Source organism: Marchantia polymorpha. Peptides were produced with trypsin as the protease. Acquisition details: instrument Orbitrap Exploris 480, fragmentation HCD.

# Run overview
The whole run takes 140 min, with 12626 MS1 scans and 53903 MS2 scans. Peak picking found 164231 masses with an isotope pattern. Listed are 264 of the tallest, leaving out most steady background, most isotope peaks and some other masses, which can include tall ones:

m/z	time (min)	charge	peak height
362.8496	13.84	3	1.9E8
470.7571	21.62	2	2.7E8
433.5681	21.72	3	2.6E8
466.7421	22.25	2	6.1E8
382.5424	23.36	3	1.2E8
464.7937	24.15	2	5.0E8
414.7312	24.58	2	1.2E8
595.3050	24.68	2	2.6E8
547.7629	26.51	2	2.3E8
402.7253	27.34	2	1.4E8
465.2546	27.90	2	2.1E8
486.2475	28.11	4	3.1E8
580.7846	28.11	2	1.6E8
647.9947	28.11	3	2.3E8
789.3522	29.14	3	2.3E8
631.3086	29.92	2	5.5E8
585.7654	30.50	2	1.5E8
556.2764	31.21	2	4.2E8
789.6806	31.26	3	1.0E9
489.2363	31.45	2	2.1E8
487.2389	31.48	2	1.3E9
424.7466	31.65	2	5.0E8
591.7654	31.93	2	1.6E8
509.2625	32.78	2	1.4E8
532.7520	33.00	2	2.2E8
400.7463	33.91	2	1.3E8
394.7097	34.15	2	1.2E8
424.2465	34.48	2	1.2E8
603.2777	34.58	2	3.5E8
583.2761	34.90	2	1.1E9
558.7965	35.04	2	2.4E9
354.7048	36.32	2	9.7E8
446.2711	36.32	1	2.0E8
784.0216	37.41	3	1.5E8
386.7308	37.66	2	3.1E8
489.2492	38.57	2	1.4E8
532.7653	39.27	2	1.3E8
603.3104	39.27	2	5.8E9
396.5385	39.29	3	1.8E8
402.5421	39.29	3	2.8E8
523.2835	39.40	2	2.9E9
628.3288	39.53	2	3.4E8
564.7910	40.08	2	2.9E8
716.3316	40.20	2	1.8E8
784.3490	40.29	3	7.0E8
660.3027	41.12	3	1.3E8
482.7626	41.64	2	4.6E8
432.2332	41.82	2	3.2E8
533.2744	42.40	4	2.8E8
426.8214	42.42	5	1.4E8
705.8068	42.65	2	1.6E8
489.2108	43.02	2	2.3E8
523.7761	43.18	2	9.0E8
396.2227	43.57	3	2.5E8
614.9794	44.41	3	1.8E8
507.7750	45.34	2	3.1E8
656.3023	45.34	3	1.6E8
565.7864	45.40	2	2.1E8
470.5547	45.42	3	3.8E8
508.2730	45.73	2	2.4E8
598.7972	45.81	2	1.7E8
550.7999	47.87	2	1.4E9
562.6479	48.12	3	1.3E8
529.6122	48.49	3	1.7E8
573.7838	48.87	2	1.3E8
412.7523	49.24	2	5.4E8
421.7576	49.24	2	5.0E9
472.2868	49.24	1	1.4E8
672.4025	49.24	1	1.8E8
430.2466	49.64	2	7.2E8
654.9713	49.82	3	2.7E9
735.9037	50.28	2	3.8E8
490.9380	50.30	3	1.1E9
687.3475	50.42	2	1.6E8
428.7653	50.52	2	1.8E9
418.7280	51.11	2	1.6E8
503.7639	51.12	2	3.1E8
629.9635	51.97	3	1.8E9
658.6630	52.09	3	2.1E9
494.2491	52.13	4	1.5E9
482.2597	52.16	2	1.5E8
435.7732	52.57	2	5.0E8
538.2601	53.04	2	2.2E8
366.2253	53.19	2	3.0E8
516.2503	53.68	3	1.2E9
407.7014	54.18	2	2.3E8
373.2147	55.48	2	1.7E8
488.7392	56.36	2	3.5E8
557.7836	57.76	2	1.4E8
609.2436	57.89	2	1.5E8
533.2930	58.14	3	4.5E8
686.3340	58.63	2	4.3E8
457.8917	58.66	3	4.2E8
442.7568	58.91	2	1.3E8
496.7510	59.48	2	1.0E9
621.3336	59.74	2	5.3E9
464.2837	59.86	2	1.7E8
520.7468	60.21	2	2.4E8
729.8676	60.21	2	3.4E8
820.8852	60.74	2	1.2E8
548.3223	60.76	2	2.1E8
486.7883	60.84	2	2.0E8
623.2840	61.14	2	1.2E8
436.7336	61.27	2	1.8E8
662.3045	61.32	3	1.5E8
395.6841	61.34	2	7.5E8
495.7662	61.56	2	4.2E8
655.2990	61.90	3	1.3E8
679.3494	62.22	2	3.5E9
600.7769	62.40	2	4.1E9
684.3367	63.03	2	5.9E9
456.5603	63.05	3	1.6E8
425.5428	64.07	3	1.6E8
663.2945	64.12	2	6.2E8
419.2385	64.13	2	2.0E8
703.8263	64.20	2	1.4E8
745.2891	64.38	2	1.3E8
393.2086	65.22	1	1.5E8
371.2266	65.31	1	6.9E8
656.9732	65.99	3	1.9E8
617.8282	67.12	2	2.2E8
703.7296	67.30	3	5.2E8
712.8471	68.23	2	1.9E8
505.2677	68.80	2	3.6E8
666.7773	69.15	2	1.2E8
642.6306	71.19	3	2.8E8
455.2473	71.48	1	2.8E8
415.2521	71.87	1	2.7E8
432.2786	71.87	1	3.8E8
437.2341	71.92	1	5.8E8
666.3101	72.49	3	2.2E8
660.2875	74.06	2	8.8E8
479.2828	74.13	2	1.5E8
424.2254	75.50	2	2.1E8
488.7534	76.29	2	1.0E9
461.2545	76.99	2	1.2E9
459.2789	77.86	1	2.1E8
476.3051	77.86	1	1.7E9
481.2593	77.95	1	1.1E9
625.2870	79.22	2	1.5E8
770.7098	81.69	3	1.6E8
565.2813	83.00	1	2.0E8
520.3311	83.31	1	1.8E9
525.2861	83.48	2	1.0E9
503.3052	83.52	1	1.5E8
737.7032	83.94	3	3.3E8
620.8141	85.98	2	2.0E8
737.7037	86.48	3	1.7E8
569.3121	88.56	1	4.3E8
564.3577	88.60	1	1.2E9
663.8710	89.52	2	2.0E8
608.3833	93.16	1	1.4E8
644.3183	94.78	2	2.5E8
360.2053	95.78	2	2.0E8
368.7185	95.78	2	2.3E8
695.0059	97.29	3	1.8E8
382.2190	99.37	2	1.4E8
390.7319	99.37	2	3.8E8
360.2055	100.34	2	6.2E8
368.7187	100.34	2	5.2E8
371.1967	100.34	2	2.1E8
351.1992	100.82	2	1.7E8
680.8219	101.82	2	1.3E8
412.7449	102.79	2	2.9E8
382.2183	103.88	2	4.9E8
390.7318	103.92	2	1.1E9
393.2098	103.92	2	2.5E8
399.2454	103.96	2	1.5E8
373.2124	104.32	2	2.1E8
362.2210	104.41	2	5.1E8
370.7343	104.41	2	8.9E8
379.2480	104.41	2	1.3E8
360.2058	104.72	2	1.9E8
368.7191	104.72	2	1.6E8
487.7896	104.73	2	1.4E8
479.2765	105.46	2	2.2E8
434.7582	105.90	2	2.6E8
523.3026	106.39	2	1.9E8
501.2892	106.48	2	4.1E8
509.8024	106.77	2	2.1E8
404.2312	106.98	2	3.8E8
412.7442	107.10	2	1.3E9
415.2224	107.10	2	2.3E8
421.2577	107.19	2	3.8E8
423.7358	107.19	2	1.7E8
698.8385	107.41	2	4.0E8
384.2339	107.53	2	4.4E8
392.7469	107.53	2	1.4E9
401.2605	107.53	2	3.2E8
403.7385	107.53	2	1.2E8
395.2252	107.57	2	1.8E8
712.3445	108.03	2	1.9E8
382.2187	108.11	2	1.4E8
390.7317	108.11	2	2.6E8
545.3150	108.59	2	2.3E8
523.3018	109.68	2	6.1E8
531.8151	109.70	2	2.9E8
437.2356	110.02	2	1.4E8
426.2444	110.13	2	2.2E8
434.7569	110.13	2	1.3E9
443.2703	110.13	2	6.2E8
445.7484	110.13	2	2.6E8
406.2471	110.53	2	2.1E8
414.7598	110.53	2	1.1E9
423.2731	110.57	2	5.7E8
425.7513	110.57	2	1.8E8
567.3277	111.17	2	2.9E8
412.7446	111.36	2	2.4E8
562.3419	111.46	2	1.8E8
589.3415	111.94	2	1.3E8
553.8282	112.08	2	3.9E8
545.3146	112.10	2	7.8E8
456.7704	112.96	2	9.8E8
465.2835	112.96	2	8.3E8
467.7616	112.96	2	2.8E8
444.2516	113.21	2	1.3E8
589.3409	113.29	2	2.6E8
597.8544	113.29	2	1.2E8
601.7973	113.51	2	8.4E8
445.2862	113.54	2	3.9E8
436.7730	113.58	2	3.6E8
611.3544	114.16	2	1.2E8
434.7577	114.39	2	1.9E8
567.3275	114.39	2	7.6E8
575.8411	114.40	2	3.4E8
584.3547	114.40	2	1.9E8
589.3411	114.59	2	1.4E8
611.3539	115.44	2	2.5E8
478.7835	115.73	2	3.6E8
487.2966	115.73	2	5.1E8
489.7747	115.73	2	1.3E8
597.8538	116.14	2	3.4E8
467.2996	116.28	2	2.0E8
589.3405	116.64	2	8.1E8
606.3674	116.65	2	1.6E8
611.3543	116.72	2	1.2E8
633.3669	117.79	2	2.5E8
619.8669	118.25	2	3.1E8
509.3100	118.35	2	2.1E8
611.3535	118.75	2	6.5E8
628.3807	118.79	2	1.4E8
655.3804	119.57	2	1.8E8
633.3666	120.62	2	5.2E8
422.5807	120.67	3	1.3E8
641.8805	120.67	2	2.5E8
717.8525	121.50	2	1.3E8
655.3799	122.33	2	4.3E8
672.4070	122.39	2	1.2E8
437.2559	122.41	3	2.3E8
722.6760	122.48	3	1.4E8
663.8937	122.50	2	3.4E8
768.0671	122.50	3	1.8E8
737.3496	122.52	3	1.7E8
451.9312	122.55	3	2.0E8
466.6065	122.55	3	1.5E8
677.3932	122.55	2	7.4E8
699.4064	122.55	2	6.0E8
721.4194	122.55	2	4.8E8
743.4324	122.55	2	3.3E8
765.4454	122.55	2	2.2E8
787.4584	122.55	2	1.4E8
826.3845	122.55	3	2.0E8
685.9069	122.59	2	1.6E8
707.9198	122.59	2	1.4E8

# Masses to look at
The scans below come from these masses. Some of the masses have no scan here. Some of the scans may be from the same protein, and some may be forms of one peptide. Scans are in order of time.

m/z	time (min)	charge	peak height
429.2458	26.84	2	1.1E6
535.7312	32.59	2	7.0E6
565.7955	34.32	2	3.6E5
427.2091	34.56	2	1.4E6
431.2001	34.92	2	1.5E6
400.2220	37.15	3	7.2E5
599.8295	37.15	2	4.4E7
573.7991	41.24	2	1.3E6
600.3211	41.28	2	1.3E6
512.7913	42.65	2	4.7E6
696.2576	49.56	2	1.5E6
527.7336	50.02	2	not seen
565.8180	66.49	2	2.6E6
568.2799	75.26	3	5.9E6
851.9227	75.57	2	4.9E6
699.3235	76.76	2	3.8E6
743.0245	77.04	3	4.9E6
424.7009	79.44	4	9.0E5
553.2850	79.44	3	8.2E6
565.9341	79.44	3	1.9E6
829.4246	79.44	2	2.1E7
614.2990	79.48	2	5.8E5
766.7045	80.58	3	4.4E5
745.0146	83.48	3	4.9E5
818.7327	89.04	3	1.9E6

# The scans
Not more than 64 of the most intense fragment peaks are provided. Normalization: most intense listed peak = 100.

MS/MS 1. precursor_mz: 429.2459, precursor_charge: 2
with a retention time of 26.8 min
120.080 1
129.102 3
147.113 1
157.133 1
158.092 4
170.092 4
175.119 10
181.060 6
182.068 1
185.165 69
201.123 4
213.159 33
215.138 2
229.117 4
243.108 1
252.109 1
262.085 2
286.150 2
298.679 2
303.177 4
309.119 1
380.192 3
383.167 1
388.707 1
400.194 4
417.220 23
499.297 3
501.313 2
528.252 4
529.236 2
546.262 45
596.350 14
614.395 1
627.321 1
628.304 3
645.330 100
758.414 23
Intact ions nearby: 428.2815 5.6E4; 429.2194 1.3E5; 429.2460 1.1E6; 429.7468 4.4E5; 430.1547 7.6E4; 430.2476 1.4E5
Leading candidate: VLVENGAR, 99%
Protein: Methylcrotonoyl-CoA carboxylase subunit alpha, mitochondrial (AXG93_3437s1140, A0A176W0T2)
Explained peaks:
175.119,y1
303.177,y3
417.220,y4
546.262,y5
645.330,y6
758.414,y7
213.159,b2
158.092,y1-NH3
286.150,y3-NH3
400.194,y4-NH3
528.252,y5-H2O
529.236,y5-NH3
627.321,y6-H2O
628.304,y6-NH3
185.165,a2
201.123,int(VE-CO)
229.117,int(VE)
243.108,int(NGA)

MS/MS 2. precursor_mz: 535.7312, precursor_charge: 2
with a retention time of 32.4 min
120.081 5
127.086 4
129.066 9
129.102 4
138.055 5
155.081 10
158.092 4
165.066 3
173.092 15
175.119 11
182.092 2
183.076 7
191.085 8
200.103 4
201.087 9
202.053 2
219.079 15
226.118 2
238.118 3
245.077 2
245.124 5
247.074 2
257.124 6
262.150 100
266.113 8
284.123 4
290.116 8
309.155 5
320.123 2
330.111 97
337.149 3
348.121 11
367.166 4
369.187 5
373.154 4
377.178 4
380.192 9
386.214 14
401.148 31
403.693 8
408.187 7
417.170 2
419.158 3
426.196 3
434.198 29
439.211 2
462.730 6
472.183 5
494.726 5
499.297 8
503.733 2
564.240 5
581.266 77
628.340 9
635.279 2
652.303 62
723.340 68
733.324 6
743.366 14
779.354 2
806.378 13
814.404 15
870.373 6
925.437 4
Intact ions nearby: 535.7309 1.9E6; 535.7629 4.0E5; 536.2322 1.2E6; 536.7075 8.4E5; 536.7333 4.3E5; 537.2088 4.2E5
Leading candidate: EAM[Oxidation]AAFGDSR, 99%
Protein: Methylcrotonoyl-CoA carboxylase subunit alpha, mitochondrial (AXG93_3437s1140, A0A176W0T2)
Explained peaks:
175.119,y1
262.150,y2
377.178,y3
434.198,y4
581.266,y5
652.303,y6
723.340,y7
870.373,y8
201.087,b2
348.121,b3
419.158,b4
158.092,y1-NH3
245.124,y2-NH3
417.170,y4-NH3
564.240,y5-NH3
635.279,y6-NH3
806.378,y8-CH4SO
183.076,b2-H2O
284.123,b3-CH4SO
330.111,b3-H2O
401.148,b4-H2O
426.196,b5-CH4SO
472.183,b5-H2O
173.092,a2
320.123,a3
503.733,p-CH4SO^2
191.085,int(AM[Oxidation]-CO)
219.079,int(AM[Oxidation])
290.116,int(AM[Oxidation]A)
120.081,imm(F)

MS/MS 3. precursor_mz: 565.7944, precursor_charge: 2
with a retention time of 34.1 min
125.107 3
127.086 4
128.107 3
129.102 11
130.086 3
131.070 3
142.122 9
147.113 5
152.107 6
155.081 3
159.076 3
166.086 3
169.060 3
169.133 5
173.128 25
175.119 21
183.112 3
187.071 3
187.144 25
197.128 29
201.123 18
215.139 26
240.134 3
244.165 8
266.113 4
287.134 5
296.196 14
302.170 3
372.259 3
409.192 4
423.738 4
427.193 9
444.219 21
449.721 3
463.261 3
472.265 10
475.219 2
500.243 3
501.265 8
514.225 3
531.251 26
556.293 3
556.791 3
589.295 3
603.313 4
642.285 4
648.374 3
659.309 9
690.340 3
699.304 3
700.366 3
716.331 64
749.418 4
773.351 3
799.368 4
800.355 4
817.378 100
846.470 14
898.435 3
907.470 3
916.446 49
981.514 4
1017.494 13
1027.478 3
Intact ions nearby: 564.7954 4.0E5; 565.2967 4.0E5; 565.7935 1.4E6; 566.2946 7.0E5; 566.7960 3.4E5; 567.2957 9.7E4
Leading candidate: LTVTGQSPGDR, 99%
Protein: Methylcrotonoyl-CoA carboxylase subunit alpha, mitochondrial (AXG93_3437s1140, A0A176W0T2)
Explained peaks:
175.119,y1
444.219,y4
531.251,y5
659.309,y6
716.331,y7
817.378,y8
409.192,y8^2
916.446,y9
1017.494,y10
215.139,b2
427.193,y4-NH3
514.225,y5-NH3
642.285,y6-NH3
699.304,y7-NH3
799.368,y8-H2O
800.355,y8-NH3
898.435,y9-H2O
449.721,y9-H2O^2
500.243,y10-H2O^2
197.128,b2-H2O
296.196,b3-H2O
187.144,a2
556.791,p-H2O^2
127.086,int(PG-CO)
155.081,int(PG)
159.076,int(TG)
173.128,int(TV-CO)
183.112,int(TV-H2O)
201.123,int(TV)
287.134,int(TGQ)
302.170,int(TVT)
Probably co-isolated: EGPPTFEKPK, 2+, precursor 565.30. Ions: y1 147.113, b2 187.071, y2 244.165, y3 372.259, y5 648.374, y6 749.418, y7 846.470

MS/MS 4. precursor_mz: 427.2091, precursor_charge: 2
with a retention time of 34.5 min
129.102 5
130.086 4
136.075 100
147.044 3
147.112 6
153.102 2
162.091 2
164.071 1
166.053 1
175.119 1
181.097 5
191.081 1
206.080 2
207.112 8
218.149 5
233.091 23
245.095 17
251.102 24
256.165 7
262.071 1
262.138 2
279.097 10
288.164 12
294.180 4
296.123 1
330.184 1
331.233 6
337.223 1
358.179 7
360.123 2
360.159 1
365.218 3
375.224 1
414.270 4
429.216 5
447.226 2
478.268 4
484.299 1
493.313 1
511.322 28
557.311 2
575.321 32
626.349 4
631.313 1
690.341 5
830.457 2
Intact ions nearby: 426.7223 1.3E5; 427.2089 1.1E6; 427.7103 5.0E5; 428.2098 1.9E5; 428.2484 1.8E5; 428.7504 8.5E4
Leading candidate: YDPM[Oxidation]IAK, 99%
Protein: Methylcrotonoyl-CoA carboxylase subunit alpha, mitochondrial (AXG93_3437s1140, A0A176W0T2)
Explained peaks:
147.112,y1
218.149,y2
331.233,y3
478.268,y4
575.321,y5
288.164,y5^2
690.341,y6
279.097,b2
129.102,y1-H2O
130.086,y1-NH3
414.270,y4-CH4SO
511.322,y5-CH4SO
256.165,y5-CH4SO^2
626.349,y6-CH4SO
251.102,a2
245.095,int(PM[Oxidation])
358.179,int(PM[Oxidation]I)
360.123,int(DPM[Oxidation])
429.216,int(PM[Oxidation]IA)
136.075,imm(Y)

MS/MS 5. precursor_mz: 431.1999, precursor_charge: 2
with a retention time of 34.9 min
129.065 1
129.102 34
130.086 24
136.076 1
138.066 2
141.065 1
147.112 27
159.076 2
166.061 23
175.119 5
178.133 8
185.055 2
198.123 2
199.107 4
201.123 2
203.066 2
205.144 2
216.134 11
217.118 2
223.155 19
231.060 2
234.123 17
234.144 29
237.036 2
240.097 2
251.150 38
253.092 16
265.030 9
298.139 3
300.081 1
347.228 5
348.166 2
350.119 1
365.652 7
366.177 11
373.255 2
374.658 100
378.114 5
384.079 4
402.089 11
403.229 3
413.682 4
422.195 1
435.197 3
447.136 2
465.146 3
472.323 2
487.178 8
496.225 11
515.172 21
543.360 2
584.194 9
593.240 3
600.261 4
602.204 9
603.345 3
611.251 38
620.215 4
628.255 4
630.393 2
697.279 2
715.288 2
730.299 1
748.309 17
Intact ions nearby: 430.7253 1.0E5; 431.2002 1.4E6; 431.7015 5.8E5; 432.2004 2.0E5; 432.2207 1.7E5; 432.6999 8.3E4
Leading candidate: LHDC[Methylthio]LSK, 99%
Protein: Methylcrotonoyl-CoA carboxylase subunit alpha, mitochondrial (AXG93_3437s1140, A0A176W0T2)
Explained peaks:
147.112,y1
234.144,y2
347.228,y3
496.225,y4
611.251,y5
748.309,y6
374.658,y6^2
251.150,b2
366.177,b3
515.172,b4
628.255,b5
715.288,b6
129.102,y1-H2O
130.086,y1-NH3
216.134,y2-H2O
217.118,y2-NH3
593.240,y5-H2O
730.299,y6-H2O
365.652,y6-H2O^2
348.166,b3-H2O
697.279,b6-H2O
223.155,a2
487.178,a4
600.261,a5
422.195,p-H2O^2
201.123,int(LS)
237.036,int(DC[Methylthio]-CO)
253.092,int(HD)
265.030,int(DC[Methylthio])
350.119,int(C[Methylthio]LS)
378.114,int(DC[Methylthio]L)
402.089,int(HDC[Methylthio])
465.146,int(DC[Methylthio]LS)

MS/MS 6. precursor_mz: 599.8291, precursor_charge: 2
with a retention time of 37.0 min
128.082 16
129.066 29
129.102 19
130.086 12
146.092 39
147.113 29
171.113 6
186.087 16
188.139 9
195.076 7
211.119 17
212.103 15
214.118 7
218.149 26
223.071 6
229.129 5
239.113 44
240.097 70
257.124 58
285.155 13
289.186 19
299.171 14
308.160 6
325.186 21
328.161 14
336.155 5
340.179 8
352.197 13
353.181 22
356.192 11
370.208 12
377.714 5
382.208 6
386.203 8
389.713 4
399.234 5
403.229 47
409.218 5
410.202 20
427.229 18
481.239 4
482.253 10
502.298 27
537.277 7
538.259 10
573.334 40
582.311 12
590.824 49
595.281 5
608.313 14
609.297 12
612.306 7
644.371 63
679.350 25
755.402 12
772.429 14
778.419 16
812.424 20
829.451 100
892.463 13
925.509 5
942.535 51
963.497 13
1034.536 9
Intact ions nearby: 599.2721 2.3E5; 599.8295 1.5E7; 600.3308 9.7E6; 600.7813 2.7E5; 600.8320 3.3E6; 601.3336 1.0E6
Leading candidate: QQIGQAAVNAAK, 99%
Protein: Methylcrotonoyl-CoA carboxylase subunit alpha, mitochondrial (AXG93_3437s1140, A0A176W0T2)
Explained peaks:
147.113,y1
218.149,y2
289.186,y3
403.229,y4
502.298,y5
573.334,y6
644.371,y7
772.429,y8
829.451,y9
942.535,y10
257.124,b2
370.208,b3
427.229,b4
129.102,y1-H2O
130.086,y1-NH3
386.203,y4-NH3
755.402,y8-NH3
812.424,y9-NH3
925.509,y10-NH3
239.113,b2-H2O
240.097,b2-NH3
352.197,b3-H2O
353.181,b3-NH3
409.218,b4-H2O
410.202,b4-NH3
537.277,b5-H2O
538.259,b5-NH3
608.313,b6-H2O
609.297,b6-NH3
679.350,b7-H2O
778.419,b8-H2O
892.463,b9-H2O
963.497,b10-H2O
1034.536,b11-H2O
229.129,a2
399.234,a4
590.824,p-H2O^2
171.113,int(IG)
186.087,int(GQ)
214.118,int(VN)
285.155,int(AVN)
299.171,int(QIG)
328.161,int(GQAA)
356.192,int(AAVN)

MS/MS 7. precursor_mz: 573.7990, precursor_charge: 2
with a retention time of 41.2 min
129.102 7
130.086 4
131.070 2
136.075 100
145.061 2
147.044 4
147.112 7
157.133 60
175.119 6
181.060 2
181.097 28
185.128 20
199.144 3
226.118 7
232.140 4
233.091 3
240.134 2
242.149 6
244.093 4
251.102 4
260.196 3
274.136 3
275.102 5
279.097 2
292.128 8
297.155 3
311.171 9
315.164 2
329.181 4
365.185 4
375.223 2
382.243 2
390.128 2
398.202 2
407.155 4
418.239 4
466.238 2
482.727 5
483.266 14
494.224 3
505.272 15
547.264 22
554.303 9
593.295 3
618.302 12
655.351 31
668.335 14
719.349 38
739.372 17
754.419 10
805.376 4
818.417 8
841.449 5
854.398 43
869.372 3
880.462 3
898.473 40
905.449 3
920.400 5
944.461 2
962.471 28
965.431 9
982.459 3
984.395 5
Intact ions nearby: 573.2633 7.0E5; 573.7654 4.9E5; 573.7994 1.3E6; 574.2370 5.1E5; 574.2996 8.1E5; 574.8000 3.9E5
Leading candidate: AIGSVTAPM[Oxidation]AGR, 98%
Protein: Methylcrotonoyl-CoA carboxylase subunit alpha, mitochondrial (AXG93_3437s1140, A0A176W0T2)
Explained peaks:
175.119,y1
232.140,y2
547.264,y5
618.302,y6
719.349,y7
818.417,y8
905.449,y9
962.471,y10
185.128,b2
242.149,b3
329.181,b4
483.266,y5-CH4SO
554.303,y6-CH4SO
655.351,y7-CH4SO
754.419,y8-CH4SO
841.449,y9-CH4SO
898.473,y10-CH4SO
944.461,y10-H2O
311.171,b4-H2O
157.133,a2

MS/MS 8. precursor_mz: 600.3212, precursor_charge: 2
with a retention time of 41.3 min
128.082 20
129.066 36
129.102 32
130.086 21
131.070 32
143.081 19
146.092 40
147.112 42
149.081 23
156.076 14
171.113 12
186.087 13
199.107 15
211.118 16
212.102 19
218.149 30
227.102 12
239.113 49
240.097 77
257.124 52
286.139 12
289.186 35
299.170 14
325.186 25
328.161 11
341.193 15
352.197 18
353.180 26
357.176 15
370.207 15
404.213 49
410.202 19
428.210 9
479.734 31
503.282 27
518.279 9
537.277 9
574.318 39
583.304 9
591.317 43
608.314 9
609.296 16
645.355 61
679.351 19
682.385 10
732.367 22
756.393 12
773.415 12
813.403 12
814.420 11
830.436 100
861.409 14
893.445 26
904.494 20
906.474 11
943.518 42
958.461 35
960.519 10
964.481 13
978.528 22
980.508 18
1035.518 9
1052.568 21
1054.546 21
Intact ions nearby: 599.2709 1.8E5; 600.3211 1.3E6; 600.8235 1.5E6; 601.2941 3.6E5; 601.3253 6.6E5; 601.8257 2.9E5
Compared with scan 6, this peptide measures about 0.98 Da heavier. Recurring here: scan 6's b2, b3, y1, y2 and y3. Shifted by that mass: scan 6's y4 to 404.213, y5 to 503.282, y6 to 574.318, y7 to 645.355, y8 to 773.415.
Leading candidate: QQIGQAAVN[Deamidated]AAK, 99%
Protein: Methylcrotonoyl-CoA carboxylase subunit alpha, mitochondrial (AXG93_3437s1140, A0A176W0T2)
Explained peaks:
147.112,y1
218.149,y2
289.186,y3
404.213,y4
503.282,y5
574.318,y6
645.355,y7
773.415,y8
830.436,y9
943.518,y10
257.124,b2
370.207,b3
129.102,y1-H2O
130.086,y1-NH3
756.393,y8-NH3
813.403,y9-NH3
1054.546,y11-NH3
239.113,b2-H2O
240.097,b2-NH3
352.197,b3-H2O
353.180,b3-NH3
410.202,b4-NH3
537.277,b5-H2O
608.314,b6-H2O
609.296,b6-NH3
679.351,b7-H2O
893.445,b9-H2O
964.481,b10-H2O
1035.518,b11-H2O
591.317,p-H2O^2
143.081,int(AA)
171.113,int(IG)
186.087,int(GQ)
286.139,int(AVN[Deamidated])
299.170,int(QIG)
328.161,int(GQAA)
357.176,int(AAVN[Deamidated])

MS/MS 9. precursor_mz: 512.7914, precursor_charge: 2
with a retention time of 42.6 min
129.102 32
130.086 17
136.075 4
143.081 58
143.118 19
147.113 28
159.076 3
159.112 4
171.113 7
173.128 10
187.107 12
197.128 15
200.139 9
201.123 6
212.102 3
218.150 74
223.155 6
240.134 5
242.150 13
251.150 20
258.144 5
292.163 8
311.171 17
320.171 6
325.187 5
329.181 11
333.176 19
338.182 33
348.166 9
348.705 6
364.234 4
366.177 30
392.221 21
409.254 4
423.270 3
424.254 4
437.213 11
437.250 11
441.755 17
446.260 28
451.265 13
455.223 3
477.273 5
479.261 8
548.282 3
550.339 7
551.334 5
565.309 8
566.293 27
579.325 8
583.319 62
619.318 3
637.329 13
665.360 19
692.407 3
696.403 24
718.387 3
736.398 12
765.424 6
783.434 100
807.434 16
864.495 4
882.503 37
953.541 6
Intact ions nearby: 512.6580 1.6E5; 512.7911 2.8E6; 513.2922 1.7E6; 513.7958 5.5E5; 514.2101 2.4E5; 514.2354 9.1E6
Leading candidate: AAVSIHLDAK, 99%
Protein: Methylcrotonoyl-CoA carboxylase subunit alpha, mitochondrial (AXG93_3437s1140, A0A176W0T2)
Explained peaks:
147.113,y1
218.150,y2
333.176,y3
446.260,y4
583.319,y5
292.163,y5^2
696.403,y6
348.705,y6^2
783.434,y7
392.221,y7^2
882.503,y8
441.755,y8^2
953.541,y9
477.273,y9^2
143.081,b2
242.150,b3
329.181,b4
579.325,b6
692.407,b7
807.434,b8
129.102,y1-H2O
130.086,y1-NH3
200.139,y2-H2O
201.123,y2-NH3
565.309,y5-H2O
566.293,y5-NH3
765.424,y7-H2O
864.495,y8-H2O
311.171,b4-H2O
424.254,b5-H2O
143.118,int(AV-CO)
159.112,int(VS-CO)
171.113,int(AV)
187.107,int(VS)
223.155,int(IH-CO)
240.134,int(AVS-H2O)
251.150,int(IH)
258.144,int(AVS)
320.171,int(SIH-H2O)
338.182,int(SIH)
364.234,int(IHL)
366.177,int(HLD)
437.213,int(HLDA)
437.250,int(VSIH)
451.265,int(SIHL)
479.261,int(IHLD)

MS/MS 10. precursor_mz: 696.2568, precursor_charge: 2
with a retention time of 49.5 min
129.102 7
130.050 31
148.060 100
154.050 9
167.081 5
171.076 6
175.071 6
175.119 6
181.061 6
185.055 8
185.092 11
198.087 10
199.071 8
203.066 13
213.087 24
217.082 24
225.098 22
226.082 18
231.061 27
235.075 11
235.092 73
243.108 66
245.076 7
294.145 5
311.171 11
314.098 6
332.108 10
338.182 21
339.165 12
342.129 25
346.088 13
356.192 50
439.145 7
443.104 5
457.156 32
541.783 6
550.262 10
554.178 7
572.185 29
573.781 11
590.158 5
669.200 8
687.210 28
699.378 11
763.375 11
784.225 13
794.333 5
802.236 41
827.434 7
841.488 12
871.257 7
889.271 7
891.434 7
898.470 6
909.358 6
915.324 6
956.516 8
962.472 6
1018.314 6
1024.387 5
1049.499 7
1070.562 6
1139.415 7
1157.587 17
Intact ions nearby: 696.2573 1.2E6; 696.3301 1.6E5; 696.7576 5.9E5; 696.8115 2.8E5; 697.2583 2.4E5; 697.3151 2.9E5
Leading candidate: QNLPDEDDDDSE, 90%
Protein: Methylcrotonoyl-CoA carboxylase subunit alpha, mitochondrial (AXG93_3437s1140, A0A176W0T2)
Explained peaks:
148.060,y1
235.092,y2
243.108,b2
356.192,b3
130.050,y1-H2O
217.082,y2-H2O
332.108,y3-H2O
1018.314,y9-H2O
225.098,b2-H2O
226.082,b2-NH3
338.182,b3-H2O
339.165,b3-NH3
550.262,b5-H2O
794.333,b7-H2O
909.358,b8-H2O
1024.387,b9-H2O
1139.415,b10-H2O
175.071,int(DS-CO)
185.055,int(DS-H2O)
185.092,int(PD-CO)
203.066,int(DS)
213.087,int(PD)
231.061,int(DD)
245.076,int(DE)
342.129,int(PDE)
346.088,int(DDD)
457.156,int(PDED)
572.185,int(PDEDD)
687.210,int(PDEDDD)

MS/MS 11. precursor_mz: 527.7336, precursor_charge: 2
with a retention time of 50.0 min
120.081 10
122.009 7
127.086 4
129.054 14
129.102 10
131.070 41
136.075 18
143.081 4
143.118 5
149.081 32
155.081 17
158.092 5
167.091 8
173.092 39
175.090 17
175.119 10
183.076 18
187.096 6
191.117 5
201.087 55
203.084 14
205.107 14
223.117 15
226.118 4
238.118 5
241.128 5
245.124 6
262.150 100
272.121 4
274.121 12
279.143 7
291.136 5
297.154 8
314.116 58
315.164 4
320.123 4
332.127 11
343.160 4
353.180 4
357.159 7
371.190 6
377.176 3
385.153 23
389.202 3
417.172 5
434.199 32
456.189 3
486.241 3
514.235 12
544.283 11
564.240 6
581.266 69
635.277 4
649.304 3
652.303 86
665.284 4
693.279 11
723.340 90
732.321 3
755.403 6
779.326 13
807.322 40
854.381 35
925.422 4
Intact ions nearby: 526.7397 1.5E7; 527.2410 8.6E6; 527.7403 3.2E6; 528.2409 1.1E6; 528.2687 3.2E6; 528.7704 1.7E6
Relative to scan 2, the neutral mass is about 16.00 Da lighter. Recurring here: scan 2's b2, y1, y2, y3, y4, y5, y6 and y7. Shifted by that mass: scan 2's b3 to 332.127, y8 to 854.381.
Leading candidate: EAMAAFGDSR, 99%
Protein: Methylcrotonoyl-CoA carboxylase subunit alpha, mitochondrial (AXG93_3437s1140, A0A176W0T2)
Explained peaks:
175.119,y1
262.150,y2
377.176,y3
434.199,y4
581.266,y5
291.136,y5^2
652.303,y6
723.340,y7
854.381,y8
925.422,y9
201.087,b2
332.127,b3
158.092,y1-NH3
245.124,y2-NH3
417.172,y4-NH3
564.240,y5-NH3
635.277,y6-NH3
183.076,b2-H2O
314.116,b3-H2O
385.153,b4-H2O
456.189,b5-H2O
173.092,a2
143.081,int(AA)
175.090,int(AM-CO)
203.084,int(AM)
274.121,int(AMA)
320.123,int(FGD)
120.081,imm(F)

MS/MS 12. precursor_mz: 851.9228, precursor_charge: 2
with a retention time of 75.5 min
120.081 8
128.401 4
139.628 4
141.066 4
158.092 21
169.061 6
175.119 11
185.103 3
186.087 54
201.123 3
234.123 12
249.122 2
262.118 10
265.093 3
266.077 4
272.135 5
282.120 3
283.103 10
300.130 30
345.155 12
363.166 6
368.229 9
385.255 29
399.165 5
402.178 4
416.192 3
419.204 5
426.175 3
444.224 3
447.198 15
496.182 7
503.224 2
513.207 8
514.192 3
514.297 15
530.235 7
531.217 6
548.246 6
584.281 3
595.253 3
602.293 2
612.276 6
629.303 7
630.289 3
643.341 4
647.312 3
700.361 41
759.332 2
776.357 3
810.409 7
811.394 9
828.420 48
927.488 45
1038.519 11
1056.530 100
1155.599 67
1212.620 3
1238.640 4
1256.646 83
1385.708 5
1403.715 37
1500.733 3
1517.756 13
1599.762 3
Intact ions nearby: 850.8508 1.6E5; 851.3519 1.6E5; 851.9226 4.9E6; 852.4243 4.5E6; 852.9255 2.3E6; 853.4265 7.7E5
Leading candidate: NANFTVEVQGEEPLR, 99%
Protein: Methylcrotonoyl-CoA carboxylase subunit alpha, mitochondrial (AXG93_3437s1140, A0A176W0T2)
Explained peaks:
175.119,y1
385.255,y3
514.297,y4
643.341,y5
700.361,y6
828.420,y7
927.488,y8
1056.530,y9
1155.599,y10
1256.646,y11
1403.715,y12
1517.756,y13
186.087,b2
300.130,b3
447.198,b4
548.246,b5
647.312,b6
776.357,b7
368.229,y3-NH3
810.409,y7-H2O
811.394,y7-NH3
1038.519,y9-H2O
1238.640,y11-H2O
1385.708,y12-H2O
1500.733,y13-NH3
169.061,b2-NH3
282.120,b3-H2O
283.103,b3-NH3
530.235,b5-H2O
531.217,b5-NH3
629.303,b6-H2O
630.289,b6-NH3
759.332,b7-NH3
158.092,a2
272.135,a3
419.204,a4
201.123,int(TV)
234.123,int(NF-CO)
249.122,int(FT)
262.118,int(NF)
345.155,int(NFT-H2O)
363.166,int(NFT)
120.081,imm(F)

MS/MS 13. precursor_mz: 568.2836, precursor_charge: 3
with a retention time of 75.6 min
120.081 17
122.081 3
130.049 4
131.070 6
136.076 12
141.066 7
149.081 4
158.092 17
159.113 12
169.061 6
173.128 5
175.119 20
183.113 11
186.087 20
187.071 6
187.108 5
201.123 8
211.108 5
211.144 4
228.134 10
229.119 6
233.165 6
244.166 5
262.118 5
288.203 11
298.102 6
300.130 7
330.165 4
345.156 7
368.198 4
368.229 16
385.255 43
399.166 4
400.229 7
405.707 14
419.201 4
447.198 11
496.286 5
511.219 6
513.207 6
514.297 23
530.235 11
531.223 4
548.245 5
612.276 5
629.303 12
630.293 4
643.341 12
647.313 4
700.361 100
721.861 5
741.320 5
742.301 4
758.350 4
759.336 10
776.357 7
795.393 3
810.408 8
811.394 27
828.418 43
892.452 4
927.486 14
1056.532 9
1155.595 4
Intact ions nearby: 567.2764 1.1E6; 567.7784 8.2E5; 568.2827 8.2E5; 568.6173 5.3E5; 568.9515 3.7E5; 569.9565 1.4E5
The same neutral mass as scan 12, in a different charge state and at about the same time. Recurring here: that scan's y3, y4, y5, y6, y7, y8, y9 and y10.
Leading candidate: NANFTVEVQGEEPLR, 99%
Protein: Methylcrotonoyl-CoA carboxylase subunit alpha, mitochondrial (AXG93_3437s1140, A0A176W0T2)
Explained peaks:
175.119,y1
288.203,y2
385.255,y3
514.297,y4
643.341,y5
700.361,y6
828.418,y7
927.486,y8
1056.532,y9
1155.595,y10
186.087,b2
300.130,b3
447.198,b4
548.245,b5
647.313,b6
776.357,b7
368.229,y3-NH3
496.286,y4-H2O
810.408,y7-H2O
811.394,y7-NH3
405.707,y7-H2O^2
169.061,b2-NH3
530.235,b5-H2O
531.223,b5-NH3
629.303,b6-H2O
630.293,b6-NH3
758.350,b7-H2O
759.336,b7-NH3
158.092,a2
419.201,a4
173.128,int(TV-CO)
183.113,int(TV-H2O)
187.071,int(GE)
201.123,int(TV)
211.108,int(VE-H2O)
211.144,int(PL)
228.134,int(VQ)
229.119,int(VE)
262.118,int(NF)
330.165,int(TVE)
120.081,imm(F)

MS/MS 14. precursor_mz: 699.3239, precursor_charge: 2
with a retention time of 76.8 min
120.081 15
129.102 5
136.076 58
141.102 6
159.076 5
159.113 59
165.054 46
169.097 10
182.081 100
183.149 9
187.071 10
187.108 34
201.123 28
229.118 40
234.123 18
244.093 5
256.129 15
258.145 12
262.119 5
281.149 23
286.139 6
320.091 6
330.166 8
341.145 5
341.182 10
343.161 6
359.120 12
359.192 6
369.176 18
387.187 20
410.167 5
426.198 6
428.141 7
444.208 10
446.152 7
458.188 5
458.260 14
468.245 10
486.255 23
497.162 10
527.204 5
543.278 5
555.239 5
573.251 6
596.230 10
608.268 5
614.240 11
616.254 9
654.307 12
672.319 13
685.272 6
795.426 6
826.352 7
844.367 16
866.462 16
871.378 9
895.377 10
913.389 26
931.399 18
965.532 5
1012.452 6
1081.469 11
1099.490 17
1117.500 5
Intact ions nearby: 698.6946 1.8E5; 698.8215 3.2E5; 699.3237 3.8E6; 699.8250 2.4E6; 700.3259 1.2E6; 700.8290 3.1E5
Leading candidate: VETGVGEGDSVSVY, 99%
Protein: Methylcrotonoyl-CoA carboxylase subunit alpha, mitochondrial (AXG93_3437s1140, A0A176W0T2)
Explained peaks:
182.081,y1
281.149,y2
229.118,b2
330.166,b3
387.187,b4
486.255,b5
543.278,b6
672.319,b7
844.367,b9
931.399,b10
1117.500,b12
369.176,b4-H2O
468.245,b5-H2O
654.307,b7-H2O
826.352,b9-H2O
913.389,b10-H2O
1012.452,b11-H2O
1099.490,b12-H2O
201.123,a2
359.192,a4
458.260,a5
159.076,int(TG)
159.113,int(SV-CO)
169.097,int(SV-H2O)
187.071,int(GE)
187.108,int(SV)
244.093,int(GEG)
258.145,int(TGV)
286.139,int(VGE)
343.161,int(GVGE)
359.120,int(GEGD)
136.076,imm(Y)

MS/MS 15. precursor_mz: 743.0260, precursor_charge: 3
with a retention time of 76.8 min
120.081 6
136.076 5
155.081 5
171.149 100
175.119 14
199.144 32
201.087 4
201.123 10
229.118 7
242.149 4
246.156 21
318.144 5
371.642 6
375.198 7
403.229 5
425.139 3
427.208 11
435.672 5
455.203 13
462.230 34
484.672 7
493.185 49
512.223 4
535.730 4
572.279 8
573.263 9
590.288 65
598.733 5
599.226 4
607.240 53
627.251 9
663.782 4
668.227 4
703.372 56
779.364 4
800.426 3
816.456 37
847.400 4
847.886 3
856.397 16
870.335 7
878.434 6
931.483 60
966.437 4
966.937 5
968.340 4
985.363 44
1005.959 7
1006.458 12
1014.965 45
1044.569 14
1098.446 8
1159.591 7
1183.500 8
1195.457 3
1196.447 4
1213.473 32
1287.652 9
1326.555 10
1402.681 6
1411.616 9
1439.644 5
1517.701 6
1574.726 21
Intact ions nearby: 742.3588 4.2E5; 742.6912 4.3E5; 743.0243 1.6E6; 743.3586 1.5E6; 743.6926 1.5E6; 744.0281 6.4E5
Leading candidate: VVPGYHGDDQDIDLLQSEAR, 99%
Protein: Methylcrotonoyl-CoA carboxylase subunit alpha, mitochondrial (AXG93_3437s1140, A0A176W0T2)
Explained peaks:
175.119,y1
246.156,y2
375.198,y3
462.230,y4
590.288,y5
703.372,y6
816.456,y7
931.483,y8
1044.569,y9
1159.591,y10
1287.652,y11
1402.681,y12
1517.701,y13
1574.726,y14
856.397,y15^2
966.437,y17^2
1014.965,y18^2
199.144,b2
1183.500,b11
1411.616,b13
572.279,y5-H2O
573.263,y5-NH3
847.886,y15-NH3^2
1005.959,y18-H2O^2
1006.458,y18-NH3^2
171.149,a2
155.081,int(PG)
201.087,int(EA)
201.123,int(DI-CO)
229.118,int(DI)
242.149,int(LQ)
318.144,int(PGY)
425.139,int(HGDD)
455.203,int(PGYH)
512.223,int(PGYHG)
627.251,int(PGYHGD)
136.076,imm(Y)
966.937,y17^2 isotope

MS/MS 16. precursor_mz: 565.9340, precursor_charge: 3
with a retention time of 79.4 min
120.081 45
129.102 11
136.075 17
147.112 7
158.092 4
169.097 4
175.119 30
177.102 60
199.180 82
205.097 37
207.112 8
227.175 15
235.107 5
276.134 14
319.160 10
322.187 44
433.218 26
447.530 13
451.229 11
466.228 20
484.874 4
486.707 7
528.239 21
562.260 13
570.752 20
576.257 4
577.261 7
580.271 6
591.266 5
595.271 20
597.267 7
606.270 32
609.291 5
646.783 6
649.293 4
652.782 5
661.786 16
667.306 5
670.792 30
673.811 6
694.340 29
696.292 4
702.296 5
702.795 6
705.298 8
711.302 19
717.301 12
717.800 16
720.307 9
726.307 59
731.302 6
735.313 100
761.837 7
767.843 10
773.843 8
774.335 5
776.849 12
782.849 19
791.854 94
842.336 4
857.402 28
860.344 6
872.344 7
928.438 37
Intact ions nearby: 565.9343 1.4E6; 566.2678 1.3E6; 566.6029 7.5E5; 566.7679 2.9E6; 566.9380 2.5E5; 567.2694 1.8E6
Leading candidate: no peptide assigned

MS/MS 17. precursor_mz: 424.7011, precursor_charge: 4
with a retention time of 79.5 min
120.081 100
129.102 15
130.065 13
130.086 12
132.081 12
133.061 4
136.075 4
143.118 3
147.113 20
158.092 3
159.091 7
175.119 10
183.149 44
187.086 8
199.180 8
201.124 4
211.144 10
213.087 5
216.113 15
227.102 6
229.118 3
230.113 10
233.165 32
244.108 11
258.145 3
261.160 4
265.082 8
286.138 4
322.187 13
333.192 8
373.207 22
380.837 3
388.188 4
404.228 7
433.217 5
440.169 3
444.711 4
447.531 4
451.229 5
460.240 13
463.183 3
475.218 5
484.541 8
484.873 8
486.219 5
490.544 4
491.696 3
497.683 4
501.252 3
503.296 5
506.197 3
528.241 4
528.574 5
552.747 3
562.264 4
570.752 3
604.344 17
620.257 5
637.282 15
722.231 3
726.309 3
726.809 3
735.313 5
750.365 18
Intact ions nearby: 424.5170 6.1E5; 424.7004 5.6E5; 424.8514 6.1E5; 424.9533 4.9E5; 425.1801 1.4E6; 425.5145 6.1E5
Leading candidate: IIEEAPAPGISEEFR, carrying a calcium ion in place of two protons (+37.947 Da) at an undetermined site, 40% / anything else, 60%
Protein: Methylcrotonoyl-CoA carboxylase subunit alpha, mitochondrial (AXG93_3437s1140, A0A176W0T2), if the peptide is right
Explained peaks:
175.119,y1
322.187,y2
451.229,y3
570.752,y10^2
735.313,y13^2
158.092,y1-NH3
433.217,y3-H2O
726.309,y13-H2O^2
199.180,a2
258.145,int(GIS)
120.081,imm(F)
726.809,y13-H2O^2 isotope

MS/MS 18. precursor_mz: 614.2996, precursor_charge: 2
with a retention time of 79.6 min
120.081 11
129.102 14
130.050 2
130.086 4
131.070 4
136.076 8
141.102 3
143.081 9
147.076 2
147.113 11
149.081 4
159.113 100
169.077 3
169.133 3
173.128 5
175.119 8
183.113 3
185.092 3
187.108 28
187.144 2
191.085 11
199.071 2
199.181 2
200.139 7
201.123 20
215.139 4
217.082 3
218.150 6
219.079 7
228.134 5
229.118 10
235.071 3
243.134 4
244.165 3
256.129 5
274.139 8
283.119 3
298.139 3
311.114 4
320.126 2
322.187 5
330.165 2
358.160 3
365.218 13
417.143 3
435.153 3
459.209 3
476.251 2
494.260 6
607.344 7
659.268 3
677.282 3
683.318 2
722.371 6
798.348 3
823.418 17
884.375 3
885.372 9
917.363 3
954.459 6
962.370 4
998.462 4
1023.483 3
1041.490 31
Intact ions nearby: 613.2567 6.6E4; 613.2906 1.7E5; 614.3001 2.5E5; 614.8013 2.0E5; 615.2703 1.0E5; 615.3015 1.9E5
Leading candidate: SVSMTDLEFAK, 99%
Protein: AAA+ ATPase domain-containing protein (AXG93_2752s1710, A0A176VWA3)
Explained peaks:
147.113,y1
218.150,y2
365.218,y3
494.260,y4
607.344,y5
722.371,y6
823.418,y7
954.459,y8
1041.490,y9
187.108,b2
274.139,b3
129.102,y1-H2O
130.086,y1-NH3
200.139,y2-H2O
201.123,y2-NH3
476.251,y4-H2O
1023.483,y9-H2O
256.129,b3-H2O
159.113,a2
191.085,int(SM-CO)
199.071,int(TD-H2O)
215.139,int(LE-CO)
217.082,int(TD)
219.079,int(SM)
229.118,int(DL)
243.134,int(LE)
320.126,int(SMT)
330.165,int(TDL)
358.160,int(DLE)
435.153,int(SMTD)
459.209,int(TDLE)
120.081,imm(F)

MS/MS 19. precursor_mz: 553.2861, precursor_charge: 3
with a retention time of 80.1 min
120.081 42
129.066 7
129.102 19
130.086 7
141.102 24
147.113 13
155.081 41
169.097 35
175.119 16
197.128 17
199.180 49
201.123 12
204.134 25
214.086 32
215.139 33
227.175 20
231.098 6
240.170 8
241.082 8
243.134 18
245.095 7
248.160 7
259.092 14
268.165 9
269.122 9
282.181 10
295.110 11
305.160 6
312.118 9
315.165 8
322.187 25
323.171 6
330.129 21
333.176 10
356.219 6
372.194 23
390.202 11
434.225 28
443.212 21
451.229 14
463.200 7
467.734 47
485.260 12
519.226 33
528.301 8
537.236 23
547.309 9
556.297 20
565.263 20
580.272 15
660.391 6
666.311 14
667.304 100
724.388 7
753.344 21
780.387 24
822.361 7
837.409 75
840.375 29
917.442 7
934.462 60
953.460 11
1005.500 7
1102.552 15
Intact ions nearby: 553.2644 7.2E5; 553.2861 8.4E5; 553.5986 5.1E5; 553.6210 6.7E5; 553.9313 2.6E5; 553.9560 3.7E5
Leading candidate: IIEEAPAPGISEEFR, 99%
Protein: Methylcrotonoyl-CoA carboxylase subunit alpha, mitochondrial (AXG93_3437s1140, A0A176W0T2)
Explained peaks:
175.119,y1
322.187,y2
451.229,y3
580.272,y4
667.304,y5
780.387,y6
837.409,y7
934.462,y8
467.734,y8^2
1005.500,y9
1102.552,y10
227.175,b2
356.219,b3
485.260,b4
556.297,b5
724.388,b7
305.160,y2-NH3
917.442,y8-NH3
199.180,a2
528.301,a5
141.102,int(AP-CO)
155.081,int(PG)
169.097,int(AP)
201.123,int(IS)
231.098,int(EE-CO)
241.082,int(EE-H2O)
259.092,int(EE)
268.165,int(PGI)
312.118,int(EEA-H2O)
323.171,int(PAPG)
330.129,int(EEA)
443.212,int(IEEA)
120.081,imm(F)
Probably co-isolated: EIFM[Oxidation]PALSSTMTEGK, 3+, precursor 553.26. Ions: y1 147.113, y2 204.134, b2 243.134, y3 333.176, b3 390.202, y4 434.225, b4 537.236, y5 565.263, y6 666.311, y7 753.344, y8 840.375, y9 953.460

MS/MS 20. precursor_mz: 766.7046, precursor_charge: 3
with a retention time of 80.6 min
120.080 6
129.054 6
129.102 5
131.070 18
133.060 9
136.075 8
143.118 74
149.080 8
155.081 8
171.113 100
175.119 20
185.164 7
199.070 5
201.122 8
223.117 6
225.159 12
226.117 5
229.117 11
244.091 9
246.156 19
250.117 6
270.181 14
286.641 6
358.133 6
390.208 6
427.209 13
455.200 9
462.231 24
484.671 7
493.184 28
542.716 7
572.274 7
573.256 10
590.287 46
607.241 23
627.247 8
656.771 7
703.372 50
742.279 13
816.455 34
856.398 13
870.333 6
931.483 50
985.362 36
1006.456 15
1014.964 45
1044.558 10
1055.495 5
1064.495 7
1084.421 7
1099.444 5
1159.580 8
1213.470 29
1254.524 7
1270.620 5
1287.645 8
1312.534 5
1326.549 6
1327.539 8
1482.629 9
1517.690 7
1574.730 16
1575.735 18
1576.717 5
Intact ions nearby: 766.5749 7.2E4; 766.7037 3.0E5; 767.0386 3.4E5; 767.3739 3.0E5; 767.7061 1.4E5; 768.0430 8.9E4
Against scan 15, this peptide measures about 71.04 Da heavier. Shared peaks include that scan's y8, y9, y10, y11, y13, y14, y15^2 and y18^2. Moved by the same mass: scan 15's b2 to 270.181 (b3 here), b11 to 1254.524 (b12 here), b13 to 1482.629 (b14 here).
Leading candidate: AVVPGYHGDDQDIDLLQSEAR, 99%
Protein: Methylcrotonoyl-CoA carboxylase subunit alpha, mitochondrial (AXG93_3437s1140, A0A176W0T2)
Explained peaks:
175.119,y1
246.156,y2
462.231,y4
590.287,y5
703.372,y6
816.455,y7
931.483,y8
1044.558,y9
1159.580,y10
1287.645,y11
1517.690,y13
1574.730,y14
856.398,y15^2
1014.964,y18^2
1064.495,y19^2
171.113,b2
270.181,b3
1254.524,b12
1482.629,b14
572.274,y5-H2O
573.256,y5-NH3
286.641,y5-H2O^2
1270.620,y11-NH3
1006.456,y18-NH3^2
1055.495,y19-H2O^2
143.118,a2
155.081,int(PG)
201.122,int(DI-CO)
229.117,int(DI)
244.091,int(DQ)
455.200,int(PGYH)
627.247,int(PGYHGD)
136.075,imm(Y)
1575.735,y14 isotope

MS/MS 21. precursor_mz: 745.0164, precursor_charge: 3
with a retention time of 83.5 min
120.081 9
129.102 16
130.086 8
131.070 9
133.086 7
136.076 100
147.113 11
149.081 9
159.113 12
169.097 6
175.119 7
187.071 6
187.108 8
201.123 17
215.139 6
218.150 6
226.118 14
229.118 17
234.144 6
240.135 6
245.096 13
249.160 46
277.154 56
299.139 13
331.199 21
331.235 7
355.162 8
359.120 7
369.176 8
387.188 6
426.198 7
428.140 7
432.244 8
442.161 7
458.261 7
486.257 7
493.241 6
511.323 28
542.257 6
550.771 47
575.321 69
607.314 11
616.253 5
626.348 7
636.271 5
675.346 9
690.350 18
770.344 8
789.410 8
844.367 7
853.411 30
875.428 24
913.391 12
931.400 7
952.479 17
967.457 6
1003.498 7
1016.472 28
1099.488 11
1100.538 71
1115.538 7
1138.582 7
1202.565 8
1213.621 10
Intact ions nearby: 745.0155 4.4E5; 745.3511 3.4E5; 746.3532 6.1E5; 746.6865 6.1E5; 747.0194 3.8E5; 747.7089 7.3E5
Leading candidate: VETGVGEGDSVSVYYDPM[Oxidation]IAK at M+1, 95%
Protein: Methylcrotonoyl-CoA carboxylase subunit alpha, mitochondrial (AXG93_3437s1140, A0A176W0T2)
Explained peaks:
147.113,y1
218.150,y2
331.235,y3
575.321,y5
690.350,y6
853.411,y7
1016.472,y8
1115.538,y9
1202.565,y10
229.118,b2
387.188,b4
486.257,b5
844.367,b9
931.400,b10
129.102,y1-H2O
130.086,y1-NH3
511.323,y5-CH4SO
626.348,y6-CH4SO
789.410,y7-CH4SO
952.479,y8-CH4SO
1138.582,y10-CH4SO
369.176,b4-H2O
913.391,b10-H2O
1099.488,b12-H2O
201.123,a2
458.261,a5
359.120,int(GEGD)
442.161,int(YYD)
136.076,imm(Y)

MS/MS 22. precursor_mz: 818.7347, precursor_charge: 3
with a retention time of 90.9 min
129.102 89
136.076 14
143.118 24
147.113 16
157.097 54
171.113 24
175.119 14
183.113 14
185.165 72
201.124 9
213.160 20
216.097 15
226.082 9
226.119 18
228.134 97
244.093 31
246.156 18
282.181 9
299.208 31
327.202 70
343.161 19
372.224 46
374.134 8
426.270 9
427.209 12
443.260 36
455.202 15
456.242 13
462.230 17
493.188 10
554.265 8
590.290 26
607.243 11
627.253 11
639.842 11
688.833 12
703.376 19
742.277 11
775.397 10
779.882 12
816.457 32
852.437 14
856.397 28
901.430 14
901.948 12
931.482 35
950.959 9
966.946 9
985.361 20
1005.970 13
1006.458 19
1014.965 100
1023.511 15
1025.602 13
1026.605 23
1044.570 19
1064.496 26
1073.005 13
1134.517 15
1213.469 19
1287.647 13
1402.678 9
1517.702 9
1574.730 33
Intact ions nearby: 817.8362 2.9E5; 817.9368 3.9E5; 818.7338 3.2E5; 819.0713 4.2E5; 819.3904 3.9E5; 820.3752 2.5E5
Relative to scan 20, this peptide measures about 156.09 Da heavier. The peaks in common include that scan's y8, y9, y11, y13, y14, y15^2, y18^2 and y19^2. Shifted by that mass: that scan's b2 to 327.202 (b4 here), b3 to 426.270 (b5 here).
Leading candidate: GVAVVPGYHGDDQDIDLLQSEAR, 99%
Protein: Methylcrotonoyl-CoA carboxylase subunit alpha, mitochondrial (AXG93_3437s1140, A0A176W0T2)
Explained peaks:
175.119,y1
246.156,y2
462.230,y4
590.290,y5
703.376,y6
816.457,y7
931.482,y8
1044.570,y9
1287.647,y11
1402.678,y12
1517.702,y13
1574.730,y14
856.397,y15^2
1014.965,y18^2
1064.496,y19^2
157.097,b2
228.134,b3
327.202,b4
426.270,b5
1006.458,y18-NH3^2
129.102,a2
299.208,a4
143.118,int(VA-CO)
171.113,int(VA)
216.097,int(QS)
244.093,int(DQ)
455.202,int(PGYH)
627.253,int(PGYHGD)
136.076,imm(Y)

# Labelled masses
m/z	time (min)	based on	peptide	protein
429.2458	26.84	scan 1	VLVENGAR	Methylcrotonoyl-CoA carboxylase subunit alpha, mitochondrial (A0A176W0T2)
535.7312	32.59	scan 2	EAM[Oxidation]AAFGDSR	Methylcrotonoyl-CoA carboxylase subunit alpha, mitochondrial (A0A176W0T2)
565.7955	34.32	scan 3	LTVTGQSPGDR	Methylcrotonoyl-CoA carboxylase subunit alpha, mitochondrial (A0A176W0T2)
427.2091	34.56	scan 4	YDPM[Oxidation]IAK	Methylcrotonoyl-CoA carboxylase subunit alpha, mitochondrial (A0A176W0T2)
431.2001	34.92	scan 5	LHDC[Methylthio]LSK	Methylcrotonoyl-CoA carboxylase subunit alpha, mitochondrial (A0A176W0T2)
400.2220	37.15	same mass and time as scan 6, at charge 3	QQIGQAAVNAAK	Methylcrotonoyl-CoA carboxylase subunit alpha, mitochondrial (A0A176W0T2)
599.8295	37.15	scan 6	QQIGQAAVNAAK	Methylcrotonoyl-CoA carboxylase subunit alpha, mitochondrial (A0A176W0T2)
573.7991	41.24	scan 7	AIGSVTAPM[Oxidation]AGR	Methylcrotonoyl-CoA carboxylase subunit alpha, mitochondrial (A0A176W0T2)
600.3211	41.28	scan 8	QQIGQAAVN[Deamidated]AAK	Methylcrotonoyl-CoA carboxylase subunit alpha, mitochondrial (A0A176W0T2)
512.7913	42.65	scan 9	AAVSIHLDAK	Methylcrotonoyl-CoA carboxylase subunit alpha, mitochondrial (A0A176W0T2)
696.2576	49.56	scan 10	QNLPDEDDDDSE	Methylcrotonoyl-CoA carboxylase subunit alpha, mitochondrial (A0A176W0T2)
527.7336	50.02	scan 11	EAMAAFGDSR	Methylcrotonoyl-CoA carboxylase subunit alpha, mitochondrial (A0A176W0T2)
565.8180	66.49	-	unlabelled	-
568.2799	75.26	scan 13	NANFTVEVQGEEPLR	Methylcrotonoyl-CoA carboxylase subunit alpha, mitochondrial (A0A176W0T2)
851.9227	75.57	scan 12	NANFTVEVQGEEPLR	Methylcrotonoyl-CoA carboxylase subunit alpha, mitochondrial (A0A176W0T2)
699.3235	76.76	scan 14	VETGVGEGDSVSVY	Methylcrotonoyl-CoA carboxylase subunit alpha, mitochondrial (A0A176W0T2)
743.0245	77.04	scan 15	VVPGYHGDDQDIDLLQSEAR	Methylcrotonoyl-CoA carboxylase subunit alpha, mitochondrial (A0A176W0T2)
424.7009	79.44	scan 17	IIEEAPAPGISEEFR, carrying a calcium ion in place of two protons (+37.947 Da) at an undetermined site (only a guess)	Methylcrotonoyl-CoA carboxylase subunit alpha, mitochondrial (A0A176W0T2), if the peptide is right
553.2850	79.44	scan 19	IIEEAPAPGISEEFR	Methylcrotonoyl-CoA carboxylase subunit alpha, mitochondrial (A0A176W0T2)
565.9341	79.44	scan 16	unlabelled	-
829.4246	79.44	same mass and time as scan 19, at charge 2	IIEEAPAPGISEEFR	Methylcrotonoyl-CoA carboxylase subunit alpha, mitochondrial (A0A176W0T2)
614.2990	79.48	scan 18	SVSMTDLEFAK	AAA+ ATPase domain-containing protein (A0A176VWA3)
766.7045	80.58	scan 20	AVVPGYHGDDQDIDLLQSEAR	Methylcrotonoyl-CoA carboxylase subunit alpha, mitochondrial (A0A176W0T2)
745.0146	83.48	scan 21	VETGVGEGDSVSVYYDPM[Oxidation]IAK at M+1	Methylcrotonoyl-CoA carboxylase subunit alpha, mitochondrial (A0A176W0T2)
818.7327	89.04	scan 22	GVAVVPGYHGDDQDIDLLQSEAR	Methylcrotonoyl-CoA carboxylase subunit alpha, mitochondrial (A0A176W0T2)

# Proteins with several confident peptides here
- Scans 1, 2, 3, 4, 5, 6, 7, 8, 9, 10, 11, 12, 13, 14, 15, 19, 20, 21 and 22: 16 peptides of Methylcrotonoyl-CoA carboxylase subunit alpha, mitochondrial (AXG93_3437s1140, A0A176W0T2). These scans cover residues 202-224, 262-271, 313-339, 445-465, 480-486, 539-548, 623-648, 718-729, 733-740 and 792-803 of its 803 residues. Scan 17 may belong here too.